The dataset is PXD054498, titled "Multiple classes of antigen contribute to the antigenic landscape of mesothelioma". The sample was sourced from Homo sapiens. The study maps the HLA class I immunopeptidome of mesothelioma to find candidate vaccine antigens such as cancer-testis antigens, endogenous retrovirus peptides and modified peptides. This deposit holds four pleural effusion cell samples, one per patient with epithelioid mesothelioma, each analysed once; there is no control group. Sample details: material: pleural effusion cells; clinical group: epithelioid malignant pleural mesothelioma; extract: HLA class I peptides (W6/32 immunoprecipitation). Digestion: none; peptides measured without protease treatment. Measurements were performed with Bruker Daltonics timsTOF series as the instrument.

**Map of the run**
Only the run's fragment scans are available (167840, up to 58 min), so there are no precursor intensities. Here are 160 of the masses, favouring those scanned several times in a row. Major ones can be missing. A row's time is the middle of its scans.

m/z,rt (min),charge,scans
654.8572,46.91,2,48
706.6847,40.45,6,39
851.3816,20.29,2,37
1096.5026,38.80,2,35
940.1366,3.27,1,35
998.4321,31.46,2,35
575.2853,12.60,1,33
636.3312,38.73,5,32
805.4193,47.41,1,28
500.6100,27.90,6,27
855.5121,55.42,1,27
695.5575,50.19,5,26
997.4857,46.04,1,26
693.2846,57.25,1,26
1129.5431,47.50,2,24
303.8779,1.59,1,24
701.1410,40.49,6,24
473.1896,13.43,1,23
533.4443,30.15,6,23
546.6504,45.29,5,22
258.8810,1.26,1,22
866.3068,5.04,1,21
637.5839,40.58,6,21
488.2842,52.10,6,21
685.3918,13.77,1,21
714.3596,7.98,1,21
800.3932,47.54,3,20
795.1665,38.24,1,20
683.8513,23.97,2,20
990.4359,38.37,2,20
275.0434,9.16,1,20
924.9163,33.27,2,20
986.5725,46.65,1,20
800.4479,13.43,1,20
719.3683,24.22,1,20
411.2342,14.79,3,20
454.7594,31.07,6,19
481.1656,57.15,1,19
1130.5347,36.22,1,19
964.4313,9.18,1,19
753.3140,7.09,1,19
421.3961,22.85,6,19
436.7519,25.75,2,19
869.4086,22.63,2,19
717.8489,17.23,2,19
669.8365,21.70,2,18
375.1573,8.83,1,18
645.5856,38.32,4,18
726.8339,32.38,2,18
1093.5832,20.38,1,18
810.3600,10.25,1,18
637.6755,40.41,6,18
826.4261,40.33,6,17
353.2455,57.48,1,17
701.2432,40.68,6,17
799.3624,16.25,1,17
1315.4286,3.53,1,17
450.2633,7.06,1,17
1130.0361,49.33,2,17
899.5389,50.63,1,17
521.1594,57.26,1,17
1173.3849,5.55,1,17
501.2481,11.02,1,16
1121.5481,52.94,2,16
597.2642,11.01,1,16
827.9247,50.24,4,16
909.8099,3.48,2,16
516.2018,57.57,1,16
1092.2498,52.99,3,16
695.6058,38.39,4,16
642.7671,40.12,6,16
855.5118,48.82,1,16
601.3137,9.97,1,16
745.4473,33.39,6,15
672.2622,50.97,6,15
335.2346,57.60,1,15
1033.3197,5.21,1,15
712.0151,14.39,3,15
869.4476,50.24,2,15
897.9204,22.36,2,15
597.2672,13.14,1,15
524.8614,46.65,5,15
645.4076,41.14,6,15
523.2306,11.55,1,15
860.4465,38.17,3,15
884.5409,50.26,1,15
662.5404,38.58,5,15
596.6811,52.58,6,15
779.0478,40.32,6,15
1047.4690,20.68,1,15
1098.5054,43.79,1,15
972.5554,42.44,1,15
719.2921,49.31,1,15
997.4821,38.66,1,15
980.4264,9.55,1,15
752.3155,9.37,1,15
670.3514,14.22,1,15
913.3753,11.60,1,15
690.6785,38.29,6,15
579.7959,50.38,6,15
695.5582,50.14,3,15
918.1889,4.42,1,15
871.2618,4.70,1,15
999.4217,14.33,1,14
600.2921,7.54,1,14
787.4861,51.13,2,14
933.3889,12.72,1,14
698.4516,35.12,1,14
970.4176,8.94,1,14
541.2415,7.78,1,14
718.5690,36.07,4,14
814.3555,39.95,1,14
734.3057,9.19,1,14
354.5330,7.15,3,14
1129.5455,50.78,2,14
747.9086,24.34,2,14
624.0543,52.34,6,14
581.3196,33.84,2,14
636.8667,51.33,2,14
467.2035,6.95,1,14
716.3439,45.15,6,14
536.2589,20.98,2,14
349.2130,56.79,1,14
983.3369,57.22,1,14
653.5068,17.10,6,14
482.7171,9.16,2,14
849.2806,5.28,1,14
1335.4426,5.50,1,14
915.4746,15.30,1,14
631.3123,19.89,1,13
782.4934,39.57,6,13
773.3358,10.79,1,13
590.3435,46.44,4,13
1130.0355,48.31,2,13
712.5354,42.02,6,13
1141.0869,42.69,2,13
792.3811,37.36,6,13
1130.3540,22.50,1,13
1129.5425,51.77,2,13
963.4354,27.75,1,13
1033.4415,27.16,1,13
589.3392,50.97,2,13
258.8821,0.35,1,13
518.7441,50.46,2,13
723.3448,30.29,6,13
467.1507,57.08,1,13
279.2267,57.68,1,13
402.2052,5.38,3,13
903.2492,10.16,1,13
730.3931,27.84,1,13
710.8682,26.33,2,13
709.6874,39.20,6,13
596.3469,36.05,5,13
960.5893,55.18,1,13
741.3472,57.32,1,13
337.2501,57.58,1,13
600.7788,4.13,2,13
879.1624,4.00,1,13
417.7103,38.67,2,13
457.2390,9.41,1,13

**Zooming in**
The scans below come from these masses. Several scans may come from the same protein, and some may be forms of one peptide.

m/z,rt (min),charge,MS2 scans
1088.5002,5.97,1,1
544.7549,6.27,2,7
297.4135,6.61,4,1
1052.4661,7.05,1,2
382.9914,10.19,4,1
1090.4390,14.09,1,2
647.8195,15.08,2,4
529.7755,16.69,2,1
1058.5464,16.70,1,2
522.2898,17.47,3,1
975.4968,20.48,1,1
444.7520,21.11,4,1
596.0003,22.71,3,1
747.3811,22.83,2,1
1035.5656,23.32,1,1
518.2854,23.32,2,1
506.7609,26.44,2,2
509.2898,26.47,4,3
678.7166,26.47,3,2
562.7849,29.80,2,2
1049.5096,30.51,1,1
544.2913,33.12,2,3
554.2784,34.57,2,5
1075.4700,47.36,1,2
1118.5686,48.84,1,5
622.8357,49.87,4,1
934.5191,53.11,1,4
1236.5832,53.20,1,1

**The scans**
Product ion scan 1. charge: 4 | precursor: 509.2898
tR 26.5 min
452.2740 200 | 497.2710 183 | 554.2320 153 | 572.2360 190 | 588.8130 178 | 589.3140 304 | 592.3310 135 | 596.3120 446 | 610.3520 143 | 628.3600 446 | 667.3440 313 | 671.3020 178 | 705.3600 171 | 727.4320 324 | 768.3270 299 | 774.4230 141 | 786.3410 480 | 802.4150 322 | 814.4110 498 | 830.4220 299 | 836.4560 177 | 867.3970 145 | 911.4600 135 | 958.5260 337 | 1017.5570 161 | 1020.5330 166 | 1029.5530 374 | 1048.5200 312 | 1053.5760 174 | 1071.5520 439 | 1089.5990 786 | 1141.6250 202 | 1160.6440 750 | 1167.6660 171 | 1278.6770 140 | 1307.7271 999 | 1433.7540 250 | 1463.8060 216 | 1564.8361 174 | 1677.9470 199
First choice: LDKLTGVFAPRPSTGPHKL
Certainty: 99%
Protein: Small ribosomal subunit protein eS4, X isoform (RPS4X, P62701) (or a close relative)
Fragment matches:
y12 1307.7271
y10 1089.5990
y11 1160.6440
int. PRPSTG 596.3120
b6 628.3600
b7 727.4320
y14 1463.8060
b4-H2O 452.2740
y16 1677.9470
y8 836.4560
y15 1564.8361
b6-H2O 610.3520
y15-NH3^2+ 774.4230
b12-NH3 1278.6770
b17^3+ 592.3310

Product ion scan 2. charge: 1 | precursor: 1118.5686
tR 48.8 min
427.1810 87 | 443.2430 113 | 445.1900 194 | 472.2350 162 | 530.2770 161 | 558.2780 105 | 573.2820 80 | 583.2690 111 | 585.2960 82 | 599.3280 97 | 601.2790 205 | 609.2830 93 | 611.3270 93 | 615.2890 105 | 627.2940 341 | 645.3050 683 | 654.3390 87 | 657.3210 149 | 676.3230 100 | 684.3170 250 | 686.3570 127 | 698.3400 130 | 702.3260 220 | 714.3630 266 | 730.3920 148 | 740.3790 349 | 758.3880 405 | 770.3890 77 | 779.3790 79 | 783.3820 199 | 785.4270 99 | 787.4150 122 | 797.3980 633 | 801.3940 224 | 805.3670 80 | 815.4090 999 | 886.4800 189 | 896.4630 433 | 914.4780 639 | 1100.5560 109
First choice: TVIESDLGVW
Certainty: 99%
Protein: Solute carrier family 35 member E2B (SLC35E2B, P0CK96) (or a close relative)
Fragment matches:
b8 815.4090
b6 645.3050
b9 914.4780
b8-H2O 797.3980
b9-H2O 896.4630
b7 758.3880
b7-H2O 740.3790
b6-H2O 627.2940
int. IESD 445.1900
a9 886.4800
b5 530.2770
a7 730.3920
a8 787.4150
b4 443.2430
parent-H2O 1100.5560
y6 676.3230
y7 805.3670

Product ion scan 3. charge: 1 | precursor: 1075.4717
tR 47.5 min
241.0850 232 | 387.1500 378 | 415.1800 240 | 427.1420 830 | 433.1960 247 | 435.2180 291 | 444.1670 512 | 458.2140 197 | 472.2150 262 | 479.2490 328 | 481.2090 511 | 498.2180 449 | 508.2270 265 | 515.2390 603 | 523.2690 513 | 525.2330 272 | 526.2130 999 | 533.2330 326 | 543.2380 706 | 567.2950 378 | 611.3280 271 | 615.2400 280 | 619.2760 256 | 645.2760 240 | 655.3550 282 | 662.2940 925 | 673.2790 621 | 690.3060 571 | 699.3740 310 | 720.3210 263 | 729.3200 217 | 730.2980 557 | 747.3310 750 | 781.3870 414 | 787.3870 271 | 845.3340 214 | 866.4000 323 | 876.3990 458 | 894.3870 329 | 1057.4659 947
First choice: QEEGVFGFY
Certainty: 99%
Protein: Mitochondrial outer membrane protein SLC25A46 (SLC25A46, Q96AG3)
Fragment matches:
b5-NH3 526.2130
parent-H2O 1057.4659
b4-NH3 427.1420
b7 747.3310
b5 543.2380
b6-NH3 673.2790
a5 515.2390
b6 690.3060
b7-NH3 730.2980
b4 444.1670
b8-H2O 876.3990
b3 387.1500
b8 894.3870
y4 533.2330
a8 866.4000
b5-H2O 525.2330
int. EEGV 415.1800
b7-H2O 729.3200

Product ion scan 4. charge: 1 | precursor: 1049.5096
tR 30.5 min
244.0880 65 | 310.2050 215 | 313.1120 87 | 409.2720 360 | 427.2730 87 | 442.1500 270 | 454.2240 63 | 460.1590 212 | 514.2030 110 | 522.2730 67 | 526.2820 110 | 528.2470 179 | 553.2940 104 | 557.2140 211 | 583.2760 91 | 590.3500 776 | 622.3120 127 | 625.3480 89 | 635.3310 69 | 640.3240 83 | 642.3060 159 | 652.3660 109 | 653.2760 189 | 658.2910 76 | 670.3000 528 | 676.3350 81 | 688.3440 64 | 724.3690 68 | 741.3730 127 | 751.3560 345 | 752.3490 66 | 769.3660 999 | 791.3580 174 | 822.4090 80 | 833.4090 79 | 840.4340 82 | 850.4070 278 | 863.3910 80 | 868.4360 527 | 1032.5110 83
First choice: NESEPIVVY
Certainty: 99%
Protein: Endothelin-converting enzyme 1 (ECE1, P42892)
Fragment matches:
b7 769.3660
y5 590.3500
b6 670.3000
b8 868.4360
int. PIVV 409.2720
b7-H2O 751.3560
b4-H2O 442.1500
int. PIV 310.2050
b4 460.1590
b5 557.2140
b6-NH3 653.2760
a6 642.3060
a7 741.3730
a8 840.4340
b7-NH3 752.3490
b2 244.0880

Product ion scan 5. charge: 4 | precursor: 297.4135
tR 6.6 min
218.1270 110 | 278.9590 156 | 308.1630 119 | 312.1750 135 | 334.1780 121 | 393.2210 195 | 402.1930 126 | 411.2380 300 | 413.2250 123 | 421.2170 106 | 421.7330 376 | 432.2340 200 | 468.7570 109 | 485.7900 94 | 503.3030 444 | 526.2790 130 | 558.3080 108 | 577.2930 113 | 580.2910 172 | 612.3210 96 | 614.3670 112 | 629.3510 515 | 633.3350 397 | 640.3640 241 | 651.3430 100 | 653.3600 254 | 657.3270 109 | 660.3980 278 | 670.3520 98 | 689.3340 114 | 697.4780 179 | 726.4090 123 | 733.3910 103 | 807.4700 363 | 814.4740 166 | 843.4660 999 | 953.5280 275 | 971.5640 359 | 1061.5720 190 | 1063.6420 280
First choice: DTKGRFAVHR
Certainty: 99%
Protein: Small ribosomal subunit protein eS4, X isoform (RPS4X, P62701) (or a close relative)
Fragment matches:
y5 629.3510
y7^2+ 421.7330
y3 411.2380
y8-NH3 953.5280
int. GRFA 432.2340
y6^2+ 393.2210
y2 312.1750
b4 402.1930
y7-NH3^2+ 413.2250
int. AVH 308.1630
b5 558.3080
y5-NH3 612.3210
y8^2+ 485.7900

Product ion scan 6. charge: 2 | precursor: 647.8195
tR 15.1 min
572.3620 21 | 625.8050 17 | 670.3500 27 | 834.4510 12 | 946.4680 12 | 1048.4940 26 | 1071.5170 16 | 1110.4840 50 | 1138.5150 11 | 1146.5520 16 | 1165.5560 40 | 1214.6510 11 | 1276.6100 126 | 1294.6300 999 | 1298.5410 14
First choice: ETTEFDQLRR
Certainty: 90%
Protein: Protein mono-ADP-ribosyltransferase TIPARP (TIPARP, Q7Z3E1)
Fragment matches:
parent 1294.6300
y9 1165.5560
y5-NH3 670.3500
y4 572.3620
y6 834.4510
y7-NH3 946.4680

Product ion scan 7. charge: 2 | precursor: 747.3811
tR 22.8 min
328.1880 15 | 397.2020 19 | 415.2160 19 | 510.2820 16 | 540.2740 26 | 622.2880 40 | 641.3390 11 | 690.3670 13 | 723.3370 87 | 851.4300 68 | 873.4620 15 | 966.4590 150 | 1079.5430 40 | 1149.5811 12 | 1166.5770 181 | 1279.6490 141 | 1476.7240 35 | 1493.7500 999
First choice: DVISIDKTGENFR
Certainty: 99%
Protein: Small ribosomal subunit protein eS4, X isoform (RPS4X, P62701)
Fragment matches:
parent 1493.7500
y10 1166.5770
y8 966.4590
y11 1279.6490
y6 723.3370
y7 851.4300
y5 622.2880
y9 1079.5430
y9^2+ 540.2740
b4 415.2160
b4-H2O 397.2020
b5-H2O 510.2820
b3 328.1880

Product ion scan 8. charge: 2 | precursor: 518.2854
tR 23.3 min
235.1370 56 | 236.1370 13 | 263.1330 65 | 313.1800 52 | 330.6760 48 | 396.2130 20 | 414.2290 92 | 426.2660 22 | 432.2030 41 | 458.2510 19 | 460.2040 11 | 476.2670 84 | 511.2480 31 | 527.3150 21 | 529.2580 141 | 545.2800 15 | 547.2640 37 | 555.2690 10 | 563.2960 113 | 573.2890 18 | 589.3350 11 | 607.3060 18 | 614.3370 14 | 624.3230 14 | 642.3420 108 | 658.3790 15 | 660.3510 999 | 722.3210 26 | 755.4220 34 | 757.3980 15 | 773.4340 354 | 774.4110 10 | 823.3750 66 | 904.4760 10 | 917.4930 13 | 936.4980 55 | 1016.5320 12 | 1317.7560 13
First choice: VYIPSKTDL
Certainty: 99%
Protein: H/ACA ribonucleoprotein complex subunit 2 (NHP2, Q9NX24)
Fragment matches:
y6 660.3510
y7 773.4340
int. PSKTD 529.2580
y5 563.2960
y6-H2O 642.3420
int. PSKT 414.2290
y4 476.2670
b2 263.1330
a2 235.1370
y8 936.4980
int. PSK 313.1800
y6^2+ 330.6760
int. SKTD 432.2030
y7-H2O 755.4220
int. IPSK 426.2660
y4-H2O 458.2510
y5-H2O 545.2800
a2 isotope 236.1370
b8 904.4760

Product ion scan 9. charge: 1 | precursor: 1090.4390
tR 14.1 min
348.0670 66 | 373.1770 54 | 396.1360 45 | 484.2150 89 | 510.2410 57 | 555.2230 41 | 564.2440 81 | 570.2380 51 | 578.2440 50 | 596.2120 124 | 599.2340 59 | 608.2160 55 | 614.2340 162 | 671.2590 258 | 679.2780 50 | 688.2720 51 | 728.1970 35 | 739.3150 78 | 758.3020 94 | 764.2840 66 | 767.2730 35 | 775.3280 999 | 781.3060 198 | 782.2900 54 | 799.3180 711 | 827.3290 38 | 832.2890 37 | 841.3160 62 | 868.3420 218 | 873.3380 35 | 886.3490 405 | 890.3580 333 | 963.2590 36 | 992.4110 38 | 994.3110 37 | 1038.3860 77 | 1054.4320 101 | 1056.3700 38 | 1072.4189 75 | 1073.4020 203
First choice: EADPNSGQSW
Certainty: 99%
Protein: Lysine-specific demethylase 6A (KDM6A, O15550) (or a close relative)
Fragment matches:
y7 775.3280
b8 799.3180
b9 886.3490
y8 890.3580
b7 671.2590
b9-H2O 868.3420
parent-NH3 1073.4020
b8-H2O 781.3060
b6 614.2340
y7-NH3 758.3020
int. PNSGQ 484.2150
y5 564.2440
parent-H2O 1072.4189
b8-NH3 782.2900
y8-NH3 873.3380

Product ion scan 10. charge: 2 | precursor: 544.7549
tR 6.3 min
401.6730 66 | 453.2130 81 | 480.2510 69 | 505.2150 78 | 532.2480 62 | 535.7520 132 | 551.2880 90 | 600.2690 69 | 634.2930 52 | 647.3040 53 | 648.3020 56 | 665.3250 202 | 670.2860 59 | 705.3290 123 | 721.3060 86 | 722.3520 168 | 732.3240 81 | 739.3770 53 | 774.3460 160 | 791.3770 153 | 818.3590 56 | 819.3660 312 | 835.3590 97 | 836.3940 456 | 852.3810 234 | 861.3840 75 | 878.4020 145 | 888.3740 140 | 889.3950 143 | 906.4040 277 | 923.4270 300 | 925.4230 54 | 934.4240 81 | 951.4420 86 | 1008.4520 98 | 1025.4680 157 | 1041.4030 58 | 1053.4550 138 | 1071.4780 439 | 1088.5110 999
First choice: HVKDANGNSF
Certainty: 99%
Protein: Small ribosomal subunit protein eS4, X isoform (RPS4X, P62701) (or a close relative)
Fragment matches:
parent 1088.5110
b8 836.3940
b8-NH3 819.3660
b9 923.4270
b9-NH3 906.4040
y8 852.3810
b6 665.3250
b7 722.3520
parent-H2O^2+ 535.7520
b7-NH3 705.3290
y8-NH3 835.3590
b5 551.2880
y9 951.4420
b9-H2O^2+ 453.2130
y9-NH3 934.4240
b4 480.2510
b6-NH3 648.3020

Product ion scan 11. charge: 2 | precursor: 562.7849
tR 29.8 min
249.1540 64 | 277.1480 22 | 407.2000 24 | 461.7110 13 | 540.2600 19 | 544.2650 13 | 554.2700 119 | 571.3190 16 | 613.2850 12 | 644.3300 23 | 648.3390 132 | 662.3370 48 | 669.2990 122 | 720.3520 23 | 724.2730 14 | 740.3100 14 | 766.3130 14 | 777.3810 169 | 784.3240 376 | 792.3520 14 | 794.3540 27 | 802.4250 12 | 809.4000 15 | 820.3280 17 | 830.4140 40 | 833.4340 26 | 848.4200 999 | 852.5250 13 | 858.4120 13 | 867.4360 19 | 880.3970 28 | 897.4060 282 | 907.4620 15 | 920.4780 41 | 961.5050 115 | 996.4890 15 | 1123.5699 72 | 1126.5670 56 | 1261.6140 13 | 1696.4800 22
First choice: YIAESRLSW
Certainty: 99%
Protein: Methylosome subunit pICln (CLNS1A, P54105)
Fragment matches:
y7 848.4200
y6 777.3810
y5 648.3390
parent-NH3^2+ 554.2700
y8 961.5050
a2 249.1540
b8 920.4780
y7-H2O 830.4140
b7 833.4340
b6 720.3520
b2 277.1480
y4-NH3 544.2650

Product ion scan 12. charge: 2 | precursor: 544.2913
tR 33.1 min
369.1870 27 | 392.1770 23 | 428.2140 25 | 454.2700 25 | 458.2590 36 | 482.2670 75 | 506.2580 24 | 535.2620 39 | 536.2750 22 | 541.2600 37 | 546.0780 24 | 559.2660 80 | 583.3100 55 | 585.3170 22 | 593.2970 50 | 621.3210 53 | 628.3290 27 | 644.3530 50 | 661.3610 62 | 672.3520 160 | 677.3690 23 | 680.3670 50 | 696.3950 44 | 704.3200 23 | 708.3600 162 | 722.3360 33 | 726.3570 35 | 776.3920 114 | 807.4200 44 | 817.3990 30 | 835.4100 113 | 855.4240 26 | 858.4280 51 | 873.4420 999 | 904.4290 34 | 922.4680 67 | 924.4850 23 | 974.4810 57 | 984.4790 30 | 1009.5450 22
First choice: LTPDRIPEF
Certainty: 99%
Protein: C2 calcium-dependent domain-containing protein 4A (C2CD4A, Q8NCU7)
Fragment matches:
y7 873.4420
int. PDRIPE 708.3600
y6 776.3920
int. PDRI 482.2670
b8 922.4680
y5 661.3610
y8 974.4810
b5 583.3100
b6 696.3950
int. PDR 369.1870
y7-H2O 855.4240
y7-H2O^2+ 428.2140
y3 392.1770

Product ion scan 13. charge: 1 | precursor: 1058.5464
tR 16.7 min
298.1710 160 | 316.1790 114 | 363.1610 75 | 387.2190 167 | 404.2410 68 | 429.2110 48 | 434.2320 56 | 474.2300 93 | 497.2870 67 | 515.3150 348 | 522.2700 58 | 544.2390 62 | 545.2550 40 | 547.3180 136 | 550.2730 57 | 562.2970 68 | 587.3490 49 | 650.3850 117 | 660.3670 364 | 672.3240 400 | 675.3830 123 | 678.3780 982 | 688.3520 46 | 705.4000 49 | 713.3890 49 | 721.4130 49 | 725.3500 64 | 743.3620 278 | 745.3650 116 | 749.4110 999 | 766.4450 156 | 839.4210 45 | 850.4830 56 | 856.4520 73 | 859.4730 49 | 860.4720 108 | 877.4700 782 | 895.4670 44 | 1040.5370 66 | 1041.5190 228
First choice: TTIAKYAQY
Certainty: 99%
Protein: Lysine-specific demethylase 6A (KDM6A, O15550) (or a close relative)
Fragment matches:
b7 749.4110
b6 678.3780
b8 877.4700
y5 672.3240
b6-H2O 660.3670
b5 515.3150
y6 743.3620
parent-NH3 1041.5190
b4 387.2190
a6 650.3850
b3 316.1790
y3-H2O 363.1610
y7 856.4520
parent-H2O 1040.5370
y4 544.2390
int. AKYA 434.2320
a7 721.4130
b8-H2O 859.4730
y7-NH3 839.4210

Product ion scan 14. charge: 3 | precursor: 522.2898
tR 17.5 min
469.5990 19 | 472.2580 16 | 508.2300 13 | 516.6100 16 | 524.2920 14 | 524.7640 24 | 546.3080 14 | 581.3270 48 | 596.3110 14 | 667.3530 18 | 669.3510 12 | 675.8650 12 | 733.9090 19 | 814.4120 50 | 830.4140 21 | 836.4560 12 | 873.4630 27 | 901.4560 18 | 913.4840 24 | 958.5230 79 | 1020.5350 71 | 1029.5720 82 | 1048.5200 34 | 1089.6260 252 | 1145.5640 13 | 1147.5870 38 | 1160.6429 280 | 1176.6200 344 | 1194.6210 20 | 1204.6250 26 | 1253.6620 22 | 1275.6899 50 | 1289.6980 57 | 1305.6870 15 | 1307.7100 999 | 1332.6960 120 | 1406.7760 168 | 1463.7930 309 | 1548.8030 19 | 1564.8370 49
Against scan 1, this peptide measures about 469.28 Da lighter. Shared peaks include that scan's y8, y11, y12 and y14.
First choice: TGVFAPRPSTGPHKL
Certainty: 99%
Protein: Small ribosomal subunit protein eS4, X isoform (RPS4X, P62701) (or a close relative)
Fragment matches:
y12 1307.7100
y14 1463.7930
y11 1160.6429
y13 1406.7760
y12-H2O 1289.6980
parent 1564.8370
b9 913.4840
y13^3+ 469.5990
parent-NH3^3+ 516.6100
int. FAPR 472.2580
int. PRPSTG 596.3110
y8 836.4560

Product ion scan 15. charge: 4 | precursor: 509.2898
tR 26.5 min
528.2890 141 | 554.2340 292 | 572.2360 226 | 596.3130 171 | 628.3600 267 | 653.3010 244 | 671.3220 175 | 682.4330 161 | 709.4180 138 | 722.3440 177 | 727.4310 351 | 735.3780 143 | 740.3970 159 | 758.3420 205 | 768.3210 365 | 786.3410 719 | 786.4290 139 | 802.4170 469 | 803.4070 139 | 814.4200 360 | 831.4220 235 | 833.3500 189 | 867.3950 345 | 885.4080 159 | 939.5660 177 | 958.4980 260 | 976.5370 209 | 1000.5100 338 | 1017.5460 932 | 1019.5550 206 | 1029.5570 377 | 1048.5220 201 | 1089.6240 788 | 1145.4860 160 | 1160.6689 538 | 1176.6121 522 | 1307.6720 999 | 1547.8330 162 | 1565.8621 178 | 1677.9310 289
The same precursor as scan 1 and at about the same time. Recurring here: that scan's b6, b7, y11 and y16.
First choice: LDKLTGVFAPRPSTGPHKL
Certainty: 90%
Protein: Small ribosomal subunit protein eS4, X isoform (RPS4X, P62701) (or a close relative)
Fragment matches:
y12 1307.6720
y10 1089.6240
y11 1160.6689
b7 727.4310
y16 1677.9310
b6 628.3600
int. PRPSTG 596.3130
y15-NH3 1547.8330
b7-H2O 709.4180

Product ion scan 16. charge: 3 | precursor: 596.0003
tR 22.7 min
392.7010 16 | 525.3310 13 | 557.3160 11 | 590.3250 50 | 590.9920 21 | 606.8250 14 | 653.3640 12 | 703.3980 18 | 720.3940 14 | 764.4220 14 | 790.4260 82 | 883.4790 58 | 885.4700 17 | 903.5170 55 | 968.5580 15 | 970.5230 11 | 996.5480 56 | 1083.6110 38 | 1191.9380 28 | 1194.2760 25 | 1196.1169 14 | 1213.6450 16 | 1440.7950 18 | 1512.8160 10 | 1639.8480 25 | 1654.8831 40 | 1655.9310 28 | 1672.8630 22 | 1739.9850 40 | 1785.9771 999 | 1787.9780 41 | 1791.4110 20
First choice: (pyro)-QRKKEMVLSEKVSQL
Certainty: 99%
Protein: Dolichyl-diphosphooligosaccharide--protein glycosyltransferase subunit MAGT1 (MAGT1, Q9H0U3)
Fragment matches:
parent 1785.9771
y7 790.4260
b7 883.4790
b8 996.5480
y8 903.5170
parent-NH3^3+ 590.3250
b14 1654.8831
b9 1083.6110
y6 703.3980
y8-H2O 885.4700
b6^2+ 392.7010
a8 968.5580
b10^2+ 606.8250
b12^2+ 720.3940
b5 653.3640
y5-NH3 557.3160

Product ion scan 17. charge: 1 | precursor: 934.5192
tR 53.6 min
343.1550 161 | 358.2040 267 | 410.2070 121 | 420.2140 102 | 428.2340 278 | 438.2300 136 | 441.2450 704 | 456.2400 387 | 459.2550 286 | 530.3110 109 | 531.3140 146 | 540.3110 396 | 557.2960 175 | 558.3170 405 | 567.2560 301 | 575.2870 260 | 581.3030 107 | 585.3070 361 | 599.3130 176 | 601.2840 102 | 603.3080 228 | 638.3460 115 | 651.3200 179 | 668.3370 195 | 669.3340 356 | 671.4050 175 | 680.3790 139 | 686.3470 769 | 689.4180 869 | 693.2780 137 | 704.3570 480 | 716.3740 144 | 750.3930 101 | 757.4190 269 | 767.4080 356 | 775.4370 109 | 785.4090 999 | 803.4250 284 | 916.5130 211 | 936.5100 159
First choice: SSAPIFTVI
Certainty: 99%
Protein: Solute carrier family 35 member E2B (SLC35E2B, P0CK96) (or a close relative)
Fragment matches:
b8-H2O 785.4090
y6 689.4180
b7-H2O 686.3470
b7 704.3570
int. PIFTV 558.3170
b5 456.2400
b6-H2O 585.3070
int. PIFT 459.2550
b8 803.4250
int. PIF 358.2040
b6 603.3080
parent-H2O 916.5130
y6-H2O 671.4050
b4 343.1550
b5-H2O 438.2300
a8 775.4370

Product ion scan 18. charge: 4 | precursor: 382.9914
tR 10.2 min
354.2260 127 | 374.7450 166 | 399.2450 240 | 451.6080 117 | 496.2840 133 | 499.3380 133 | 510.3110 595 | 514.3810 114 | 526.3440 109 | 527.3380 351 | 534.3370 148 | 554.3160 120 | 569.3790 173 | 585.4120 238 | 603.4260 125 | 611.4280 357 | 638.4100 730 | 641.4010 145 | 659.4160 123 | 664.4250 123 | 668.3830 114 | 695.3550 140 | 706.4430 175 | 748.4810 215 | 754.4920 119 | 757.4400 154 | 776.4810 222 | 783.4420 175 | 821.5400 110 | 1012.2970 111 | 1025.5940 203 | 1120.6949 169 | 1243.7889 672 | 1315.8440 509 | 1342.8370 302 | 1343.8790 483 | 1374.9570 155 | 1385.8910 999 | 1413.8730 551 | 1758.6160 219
First choice: ARGPKKHLKRVAAP
Certainty: 90%
Protein: Small ribosomal subunit protein eS4, X isoform (RPS4X, P62701) (or a close relative)
Fragment matches:
a13 1385.8910
b6 638.4100
b5 510.3110
b13 1413.8730
b12 1342.8370
b7-H2O 757.4400
y6 641.4010
y5-NH3 496.2840
y7 754.4920

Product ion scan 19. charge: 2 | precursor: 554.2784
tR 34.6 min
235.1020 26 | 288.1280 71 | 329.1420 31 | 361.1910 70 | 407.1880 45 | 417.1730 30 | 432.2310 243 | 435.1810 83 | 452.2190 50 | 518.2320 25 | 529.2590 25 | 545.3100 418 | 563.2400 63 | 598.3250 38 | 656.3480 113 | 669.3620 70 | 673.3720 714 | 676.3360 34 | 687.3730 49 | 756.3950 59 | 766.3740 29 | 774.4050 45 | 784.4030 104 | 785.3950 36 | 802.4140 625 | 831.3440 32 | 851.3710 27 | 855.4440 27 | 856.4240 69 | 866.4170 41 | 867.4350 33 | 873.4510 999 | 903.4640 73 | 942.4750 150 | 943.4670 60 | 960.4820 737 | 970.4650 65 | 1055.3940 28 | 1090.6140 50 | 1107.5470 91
First choice: FSAEQIARW
Certainty: 99%
Protein: Dolichyl-diphosphooligosaccharide--protein glycosyltransferase subunit MAGT1 (MAGT1, Q9H0U3)
Fragment matches:
y7 873.4510
y8 960.4820
y5 673.3720
y6 802.4140
y4 545.3100
y3 432.2310
y8-H2O 942.4750
y5-NH3 656.3480
y6-H2O 784.4030
parent 1107.5470
b4 435.1810
b8 903.4640
b3-H2O 288.1280
y2 361.1910
y7-NH3 856.4240
b5 563.2400
y8-NH3 943.4670
a4 407.1880
y6-NH3 785.3950
b6 676.3360
int. AEQ 329.1420
b4-H2O 417.1730
y7-H2O 855.4440
b2 235.1020

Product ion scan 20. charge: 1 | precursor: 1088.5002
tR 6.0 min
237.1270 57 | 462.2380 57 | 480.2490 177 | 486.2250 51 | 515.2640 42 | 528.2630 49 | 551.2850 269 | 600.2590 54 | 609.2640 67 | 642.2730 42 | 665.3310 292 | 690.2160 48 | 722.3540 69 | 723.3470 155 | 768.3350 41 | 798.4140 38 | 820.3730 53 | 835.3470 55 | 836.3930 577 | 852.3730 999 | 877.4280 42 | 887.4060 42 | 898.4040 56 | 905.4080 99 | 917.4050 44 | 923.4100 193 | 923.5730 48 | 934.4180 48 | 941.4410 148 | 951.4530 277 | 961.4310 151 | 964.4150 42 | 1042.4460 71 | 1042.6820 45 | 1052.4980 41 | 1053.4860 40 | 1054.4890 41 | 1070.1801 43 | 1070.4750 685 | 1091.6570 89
The same neutral mass as scan 10, in a different charge state and at about the same time. Recurring here: scan 10's b4, b5, b6, b7, b8, b9, y8 and y9.
First choice: HVKDANGNSF
Certainty: 99%
Protein: Small ribosomal subunit protein eS4, X isoform (RPS4X, P62701) (or a close relative)
Fragment matches:
y8 852.3730
parent-H2O 1070.4750
b8 836.3930
b6 665.3310
y9 951.4530
b5 551.2850
b9 923.4100
b4 480.2490
b9-H2O 905.4080
b7 722.3540
y6 609.2640
b2 237.1270
y8-NH3 835.3470
y9-NH3 934.4180

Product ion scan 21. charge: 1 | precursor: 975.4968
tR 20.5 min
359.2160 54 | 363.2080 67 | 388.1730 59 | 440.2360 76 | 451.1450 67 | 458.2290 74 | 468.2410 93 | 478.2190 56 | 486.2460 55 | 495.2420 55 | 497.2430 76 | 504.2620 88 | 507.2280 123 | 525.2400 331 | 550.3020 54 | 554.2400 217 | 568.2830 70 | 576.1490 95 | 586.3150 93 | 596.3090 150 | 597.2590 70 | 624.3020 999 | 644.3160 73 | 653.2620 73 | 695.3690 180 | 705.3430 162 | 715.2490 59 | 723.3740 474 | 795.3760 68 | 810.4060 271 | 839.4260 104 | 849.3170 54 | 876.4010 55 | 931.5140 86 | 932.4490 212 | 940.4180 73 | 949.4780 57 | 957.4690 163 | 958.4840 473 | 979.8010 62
First choice: HTTGQVVSF
Certainty: 90%
Protein: Probable E3 ubiquitin-protein ligase HERC6 (HERC6, Q8IVU3)
Fragment matches:
b6 624.3020
b7 723.3740
parent-NH3 958.4840
b5 525.2400
b8 810.4060
parent-H2O 957.4690
b7-H2O 705.3430
a6 596.3090
b5-H2O 507.2280
a5 497.2430

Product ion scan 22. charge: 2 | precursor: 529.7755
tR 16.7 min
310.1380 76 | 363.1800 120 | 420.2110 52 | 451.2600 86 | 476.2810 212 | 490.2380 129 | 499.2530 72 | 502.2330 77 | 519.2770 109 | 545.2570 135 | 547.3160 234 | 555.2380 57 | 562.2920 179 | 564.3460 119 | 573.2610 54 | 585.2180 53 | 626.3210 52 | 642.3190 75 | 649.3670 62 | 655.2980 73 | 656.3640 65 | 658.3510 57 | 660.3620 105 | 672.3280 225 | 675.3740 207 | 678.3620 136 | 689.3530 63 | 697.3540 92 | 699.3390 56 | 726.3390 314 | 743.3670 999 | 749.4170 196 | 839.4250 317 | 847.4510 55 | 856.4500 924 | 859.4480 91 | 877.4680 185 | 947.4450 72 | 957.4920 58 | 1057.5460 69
The same neutral mass as scan 13, in a different charge state and at about the same time. The peaks in common include that scan's b7, b8, y5, y6 and y7.
First choice: TTIAKYAQY
Certainty: 99%
Protein: Lysine-specific demethylase 6A (KDM6A, O15550) (or a close relative)
Fragment matches:
y6 743.3670
y7 856.4500
y7-NH3 839.4250
y6-NH3 726.3390
y5 672.3280
int. IAKY 476.2810
b7 749.4170
b8 877.4680
b6-H2O 660.3620
b8-H2O 859.4480
y2 310.1380
y5-NH3 655.2980
y8 957.4920
y7-NH3^2+ 420.2110

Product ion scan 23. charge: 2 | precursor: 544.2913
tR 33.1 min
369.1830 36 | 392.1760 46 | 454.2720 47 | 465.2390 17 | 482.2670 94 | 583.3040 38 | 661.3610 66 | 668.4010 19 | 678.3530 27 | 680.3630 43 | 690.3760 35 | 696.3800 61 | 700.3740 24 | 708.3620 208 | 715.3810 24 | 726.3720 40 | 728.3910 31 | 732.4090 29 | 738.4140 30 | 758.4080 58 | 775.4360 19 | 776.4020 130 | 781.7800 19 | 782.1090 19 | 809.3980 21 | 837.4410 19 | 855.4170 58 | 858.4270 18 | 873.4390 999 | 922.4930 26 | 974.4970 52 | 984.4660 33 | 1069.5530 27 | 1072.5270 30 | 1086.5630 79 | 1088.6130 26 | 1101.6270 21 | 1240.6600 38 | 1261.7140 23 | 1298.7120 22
The same precursor as scan 12 and at about the same time. Shared peaks include that scan's b5, b6, y3, y5, y6, y7 and y8.
First choice: LTPDRIPEF
Certainty: 99%
Protein: C2 calcium-dependent domain-containing protein 4A (C2CD4A, Q8NCU7)
Fragment matches:
y7 873.4390
int. PDRIPE 708.3620
y6 776.4020
int. PDRI 482.2670
y5 661.3610
b6 696.3800
y7-H2O 855.4170
y6-H2O 758.4080
y8 974.4970
y3 392.1760
b5 583.3040
int. PDR 369.1830
b8 922.4930
a6 668.4010
b7-H2O 775.4360

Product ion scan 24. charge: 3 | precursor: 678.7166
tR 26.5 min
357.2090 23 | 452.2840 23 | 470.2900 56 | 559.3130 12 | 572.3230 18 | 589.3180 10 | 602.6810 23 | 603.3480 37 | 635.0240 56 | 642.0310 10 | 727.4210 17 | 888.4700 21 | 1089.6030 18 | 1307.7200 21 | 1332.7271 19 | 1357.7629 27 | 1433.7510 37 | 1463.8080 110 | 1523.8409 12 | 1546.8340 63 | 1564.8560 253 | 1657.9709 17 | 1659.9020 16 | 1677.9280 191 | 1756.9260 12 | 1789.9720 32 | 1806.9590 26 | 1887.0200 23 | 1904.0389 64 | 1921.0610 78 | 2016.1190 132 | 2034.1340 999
The same neutral mass as scan 1, at another charge and at about the same time. Recurring here: that scan's b7, y10, y12, y14, y15 and y16.
First choice: LDKLTGVFAPRPSTGPHKL
Certainty: 90%
Protein: Small ribosomal subunit protein eS4, X isoform (RPS4X, P62701) (or a close relative)
Fragment matches:
parent 2034.1340
y15 1564.8560
y16 1677.9280
y14 1463.8080
y18 1921.0610
y18-NH3 1904.0389
y15-H2O 1546.8340
b4 470.2900
b4-H2O 452.2840
y17^3+ 602.6810
b3 357.2090
y12 1307.7200
y11-NH3^2+ 572.3230
y10 1089.6030
b7 727.4210
y16-H2O 1659.9020
b17-H2O 1756.9260
b15-NH3 1523.8409

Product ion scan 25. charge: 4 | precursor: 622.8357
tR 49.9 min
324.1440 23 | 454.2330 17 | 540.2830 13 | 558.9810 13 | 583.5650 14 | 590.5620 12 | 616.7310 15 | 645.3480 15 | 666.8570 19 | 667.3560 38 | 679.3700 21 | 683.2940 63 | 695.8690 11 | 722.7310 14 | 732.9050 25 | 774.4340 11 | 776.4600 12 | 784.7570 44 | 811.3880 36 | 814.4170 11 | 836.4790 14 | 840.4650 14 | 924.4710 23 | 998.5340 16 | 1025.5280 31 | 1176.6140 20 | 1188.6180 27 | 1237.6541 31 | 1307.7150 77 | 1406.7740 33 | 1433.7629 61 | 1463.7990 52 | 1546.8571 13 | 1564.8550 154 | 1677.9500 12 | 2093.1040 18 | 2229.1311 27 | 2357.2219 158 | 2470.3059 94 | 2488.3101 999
Compared with scan 1, the neutral mass is about 454.18 Da heavier. Shared peaks include that scan's y12, y14, y15 and y16.
First choice: HWMLDKLTGVFAPRPSTGPHKL
Certainty: 90%
Protein: Small ribosomal subunit protein eS4, X isoform (RPS4X, P62701) (or a close relative)
Fragment matches:
parent 2488.3101
b21 2357.2219
y15 1564.8550
y12 1307.7150
b5 683.2940
y14 1463.7990
b6 811.3880
y13 1406.7740
b8 1025.5280
b20 2229.1311
b7 924.4710
b2 324.1440
y16 1677.9500

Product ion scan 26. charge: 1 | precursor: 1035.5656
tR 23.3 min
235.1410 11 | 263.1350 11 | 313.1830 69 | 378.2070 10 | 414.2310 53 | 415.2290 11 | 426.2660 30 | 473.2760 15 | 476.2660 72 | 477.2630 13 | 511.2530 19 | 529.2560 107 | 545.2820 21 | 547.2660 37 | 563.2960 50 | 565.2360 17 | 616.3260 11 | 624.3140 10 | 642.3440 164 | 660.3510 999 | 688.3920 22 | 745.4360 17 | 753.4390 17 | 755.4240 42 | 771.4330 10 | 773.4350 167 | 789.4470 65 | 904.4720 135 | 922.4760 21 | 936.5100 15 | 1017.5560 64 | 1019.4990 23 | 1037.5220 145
The same neutral mass as scan 8, at another charge and at about the same time. Shared peaks include that scan's b2, b8, y4, y5, y6, y7 and y8.
First choice: VYIPSKTDL
Certainty: 99%
Protein: H/ACA ribonucleoprotein complex subunit 2 (NHP2, Q9NX24)
Fragment matches:
y6 660.3510
y7 773.4350
y6-H2O 642.3440
b8 904.4720
int. PSKTD 529.2560
y4 476.2660
int. PSK 313.1830
b7 789.4470
parent-H2O 1017.5560
int. PSKT 414.2310
y5 563.2960
y7-H2O 755.4240
int. IPSK 426.2660
b6 688.3920
y5-H2O 545.2820
y8 936.5100
b4 473.2760
y4 isotope 477.2630
int. PSKT isotope 415.2290
a2 235.1410
b2 263.1350
b7-H2O 771.4330

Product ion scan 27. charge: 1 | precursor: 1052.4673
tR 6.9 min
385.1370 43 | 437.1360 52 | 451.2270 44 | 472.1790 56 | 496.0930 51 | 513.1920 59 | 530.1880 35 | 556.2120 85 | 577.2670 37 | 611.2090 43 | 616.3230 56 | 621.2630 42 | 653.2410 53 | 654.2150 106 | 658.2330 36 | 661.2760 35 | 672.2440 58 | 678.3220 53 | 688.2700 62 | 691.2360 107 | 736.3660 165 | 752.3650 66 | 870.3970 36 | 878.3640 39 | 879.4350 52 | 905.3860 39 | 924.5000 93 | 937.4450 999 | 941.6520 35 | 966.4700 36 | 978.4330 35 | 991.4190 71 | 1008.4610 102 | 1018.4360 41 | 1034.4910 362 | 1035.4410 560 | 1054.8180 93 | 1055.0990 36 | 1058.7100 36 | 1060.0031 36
First choice: DANGNSFATR
Certainty: 90%
Protein: Small ribosomal subunit protein eS4, X isoform (RPS4X, P62701) (or a close relative)
Fragment matches:
y9 937.4450
parent-NH3 1035.4410
parent-H2O 1034.4910
y7 752.3650
b7-H2O 688.2700
b5 472.1790
y6-NH3 678.3220
b9 878.3640

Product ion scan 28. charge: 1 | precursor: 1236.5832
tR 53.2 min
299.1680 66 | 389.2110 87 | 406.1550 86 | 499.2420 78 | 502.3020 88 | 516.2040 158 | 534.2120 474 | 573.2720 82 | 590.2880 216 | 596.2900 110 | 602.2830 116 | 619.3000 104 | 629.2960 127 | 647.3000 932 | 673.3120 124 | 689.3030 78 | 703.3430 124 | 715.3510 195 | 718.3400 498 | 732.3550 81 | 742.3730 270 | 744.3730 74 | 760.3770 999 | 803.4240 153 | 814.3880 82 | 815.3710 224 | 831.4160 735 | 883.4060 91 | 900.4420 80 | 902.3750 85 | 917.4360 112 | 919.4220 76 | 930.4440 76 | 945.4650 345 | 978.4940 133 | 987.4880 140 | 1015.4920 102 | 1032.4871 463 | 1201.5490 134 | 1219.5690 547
First choice: EEFQILANSW
Certainty: 99%
Protein: Dolichyl-diphosphooligosaccharide--protein glycosyltransferase subunit MAGT1 (MAGT1, Q9H0U3)
Fragment matches:
b6 760.3770
b5 647.3000
b7 831.4160
parent-NH3 1219.5690
b4 534.2120
b9 1032.4871
b8 945.4650
b6-H2O 742.3730
y5 590.2880
a7 803.4240
y8 978.4940
b5-H2O 629.2960
a5 619.3000
int. FQIL 502.3020
int. FQI 389.2110
b3 406.1550
y5-NH3 573.2720
b7-NH3 814.3880
int. LAN 299.1680

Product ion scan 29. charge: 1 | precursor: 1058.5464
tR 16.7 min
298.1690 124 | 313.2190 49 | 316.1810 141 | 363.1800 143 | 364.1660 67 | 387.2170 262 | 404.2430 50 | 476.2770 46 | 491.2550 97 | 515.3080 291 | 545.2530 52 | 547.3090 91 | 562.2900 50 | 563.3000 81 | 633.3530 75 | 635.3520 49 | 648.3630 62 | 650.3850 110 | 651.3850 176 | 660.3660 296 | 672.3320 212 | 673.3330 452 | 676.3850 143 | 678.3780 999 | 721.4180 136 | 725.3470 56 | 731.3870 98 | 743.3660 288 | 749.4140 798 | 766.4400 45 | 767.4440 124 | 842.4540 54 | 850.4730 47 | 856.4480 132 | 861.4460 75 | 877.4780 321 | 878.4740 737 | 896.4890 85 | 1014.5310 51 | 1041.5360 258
Same precursor as scan 13 and at about the same time. Recurring here: that scan's b4, b5, b6, b7, b8, y5, y6 and y7.
First choice: TTIAKYAQY
Certainty: 99%
Protein: Lysine-specific demethylase 6A (KDM6A, O15550) (or a close relative)
Fragment matches:
b6 678.3780
b7 749.4140
b8 877.4780
b6-H2O 660.3660
b5 515.3080
y6 743.3660
b4 387.2170
parent-NH3 1041.5360
y5 672.3320
b3 316.1810
a7 721.4180
y7 856.4480
a6 650.3850
b7-H2O 731.3870
int. KYAQ 491.2550
int. IAK 313.2190
int. IAKY 476.2770

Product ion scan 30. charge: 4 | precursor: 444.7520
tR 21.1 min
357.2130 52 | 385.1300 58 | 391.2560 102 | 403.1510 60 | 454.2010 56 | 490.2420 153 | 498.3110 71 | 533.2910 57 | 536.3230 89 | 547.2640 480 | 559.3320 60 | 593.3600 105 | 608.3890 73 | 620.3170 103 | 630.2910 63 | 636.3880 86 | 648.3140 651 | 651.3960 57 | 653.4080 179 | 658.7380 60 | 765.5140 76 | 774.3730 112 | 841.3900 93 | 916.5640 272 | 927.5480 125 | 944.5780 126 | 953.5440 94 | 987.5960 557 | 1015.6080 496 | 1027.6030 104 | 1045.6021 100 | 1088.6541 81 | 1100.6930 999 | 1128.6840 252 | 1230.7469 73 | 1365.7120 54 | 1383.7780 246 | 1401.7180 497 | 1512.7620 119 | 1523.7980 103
First choice: LRNRLKYALTGDEVK
Certainty: 99%
Protein: Small ribosomal subunit protein eS4, X isoform (RPS4X, P62701) (or a close relative)
Fragment matches:
a9 1100.6930
y6 648.3140
a8 987.5960
b8 1015.6080
y5 547.2640
a7 916.5640
b9 1128.6840
b12-H2O 1383.7780
b5 653.4080
y4 490.2420
b7 944.5780
b7-NH3 927.5480
b6^2+ 391.2560
b5-NH3 636.3880
y6-H2O 630.2910
y3-H2O 357.2130

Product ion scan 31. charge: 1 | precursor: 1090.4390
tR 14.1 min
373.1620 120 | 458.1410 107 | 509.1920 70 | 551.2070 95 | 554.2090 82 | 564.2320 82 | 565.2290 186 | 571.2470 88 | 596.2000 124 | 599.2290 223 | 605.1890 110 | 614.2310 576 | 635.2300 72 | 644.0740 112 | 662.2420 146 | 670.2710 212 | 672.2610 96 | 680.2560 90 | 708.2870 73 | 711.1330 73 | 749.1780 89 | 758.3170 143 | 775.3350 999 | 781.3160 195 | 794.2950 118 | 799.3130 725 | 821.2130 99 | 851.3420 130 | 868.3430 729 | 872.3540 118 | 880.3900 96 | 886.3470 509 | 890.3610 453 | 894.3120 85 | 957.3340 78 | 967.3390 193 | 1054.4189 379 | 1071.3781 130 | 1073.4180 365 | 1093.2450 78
The same precursor as scan 9 and at about the same time. Recurring here: scan 9's b6, b8, b9, y5, y7 and y8.
First choice: EADPNSGQSW
Certainty: 99%
Protein: Lysine-specific demethylase 6A (KDM6A, O15550) (or a close relative)
Fragment matches:
y7 775.3350
b9-H2O 868.3430
b8 799.3130
b6 614.2310
b9 886.3470
y8 890.3610
parent-NH3 1073.4180
b8-H2O 781.3160
y7-NH3 758.3170
y8-H2O 872.3540
int. PNSGQS 571.2470
y5 564.2320
b5-H2O 509.1920

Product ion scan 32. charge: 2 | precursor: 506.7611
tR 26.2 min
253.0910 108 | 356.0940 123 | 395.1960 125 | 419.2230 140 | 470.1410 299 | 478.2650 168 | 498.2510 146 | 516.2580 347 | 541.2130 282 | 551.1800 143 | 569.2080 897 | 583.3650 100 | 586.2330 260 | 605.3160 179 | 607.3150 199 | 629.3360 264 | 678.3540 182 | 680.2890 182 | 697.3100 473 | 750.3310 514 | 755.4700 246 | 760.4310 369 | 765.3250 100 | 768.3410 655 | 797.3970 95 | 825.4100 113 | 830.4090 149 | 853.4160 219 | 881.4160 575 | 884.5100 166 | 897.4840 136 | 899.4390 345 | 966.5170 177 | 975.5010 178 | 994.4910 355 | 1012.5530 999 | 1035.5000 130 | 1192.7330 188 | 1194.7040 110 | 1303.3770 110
First choice: DHCNVKALL
Certainty: 99%
Protein: Probable E3 ubiquitin-protein ligase HERC6 (HERC6, Q8IVU3)
Fragment matches:
b5 569.2080
b7 768.3410
b8 881.4160
b7-H2O 750.3310
b6 697.3100
y7 760.4310
b4 470.1410
a5 541.2130
a8 853.4160
b6-NH3 680.2890
parent-NH3^2+ 498.2510
y8 897.4840
b3 356.0940
b2 253.0910

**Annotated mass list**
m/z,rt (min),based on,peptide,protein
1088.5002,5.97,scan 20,HVKDANGNSF,RPS4X (or a close relative)
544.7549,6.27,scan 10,HVKDANGNSF,RPS4X (or a close relative)
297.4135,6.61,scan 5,DTKGRFAVHR,RPS4X (or a close relative)
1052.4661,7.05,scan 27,DANGNSFATR,RPS4X (or a close relative)
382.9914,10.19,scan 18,ARGPKKHLKRVAAP,RPS4X (or a close relative)
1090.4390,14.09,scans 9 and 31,EADPNSGQSW,KDM6A (or a close relative)
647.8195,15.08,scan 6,ETTEFDQLRR,TIPARP
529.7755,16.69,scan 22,TTIAKYAQY,KDM6A (or a close relative)
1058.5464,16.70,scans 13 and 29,TTIAKYAQY,KDM6A (or a close relative)
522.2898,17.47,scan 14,TGVFAPRPSTGPHKL,RPS4X (or a close relative)
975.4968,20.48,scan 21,HTTGQVVSF,HERC6
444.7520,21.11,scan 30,LRNRLKYALTGDEVK,RPS4X (or a close relative)
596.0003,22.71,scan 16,(pyro)-QRKKEMVLSEKVSQL,MAGT1
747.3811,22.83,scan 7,DVISIDKTGENFR,RPS4X
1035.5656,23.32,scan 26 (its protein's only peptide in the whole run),VYIPSKTDL,NHP2 (rests on one peptide)
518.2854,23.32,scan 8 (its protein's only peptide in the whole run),VYIPSKTDL,NHP2 (rests on one peptide)
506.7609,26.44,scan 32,DHCNVKALL,HERC6
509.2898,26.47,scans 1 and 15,LDKLTGVFAPRPSTGPHKL,RPS4X (or a close relative)
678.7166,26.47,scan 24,LDKLTGVFAPRPSTGPHKL,RPS4X (or a close relative)
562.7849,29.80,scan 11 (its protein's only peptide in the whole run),YIAESRLSW,CLNS1A (rests on one peptide)
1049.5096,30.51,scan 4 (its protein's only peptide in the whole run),NESEPIVVY,ECE1 (rests on one peptide)
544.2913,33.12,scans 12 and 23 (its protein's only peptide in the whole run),LTPDRIPEF,C2CD4A (rests on one peptide)
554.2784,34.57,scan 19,FSAEQIARW,MAGT1
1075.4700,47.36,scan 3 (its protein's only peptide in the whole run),QEEGVFGFY,SLC25A46 (rests on one peptide)
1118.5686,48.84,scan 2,TVIESDLGVW,SLC35E2B (or a close relative)
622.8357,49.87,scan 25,HWMLDKLTGVFAPRPSTGPHKL,RPS4X (or a close relative)
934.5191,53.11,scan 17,SSAPIFTVI,SLC35E2B (or a close relative)
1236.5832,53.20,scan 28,EEFQILANSW,MAGT1

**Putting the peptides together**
- Scans 1, 5, 7, 10, 14, 15, 18, 20, 24, 25, 27 and 30: 9 peptides of Small ribosomal subunit protein eS4, X isoform (RPS4X, P62701). These scans cover residues 2-15, 17-38, 48-62, 88-100, 104-113 and 209-221 of its 263 residues. 8 of the peptides could also come from a close relative.
- Scans 2 and 17: 2 peptides of Solute carrier family 35 member E2B (SLC35E2B, P0CK96). These scans cover residues 62-71 and 177-185 of its 405 residues. Each could also come from a close relative.
- Scans 9, 13, 22, 29 and 31: 2 peptides of Lysine-specific demethylase 6A (KDM6A, O15550). These scans cover residues 278-287 and 1030-1038 of its 1401 residues. Each could also come from a close relative.
- Scans 16, 19 and 28: 3 peptides of Dolichyl-diphosphooligosaccharide--protein glycosyltransferase subunit MAGT1 (MAGT1, Q9H0U3). These scans cover residues 30-44, 95-104 and 161-169 of its 335 residues.
- Scans 21 and 32: 2 peptides of Probable E3 ubiquitin-protein ligase HERC6 (HERC6, Q8IVU3). These scans cover residues 304-312 and 555-563 of its 1022 residues.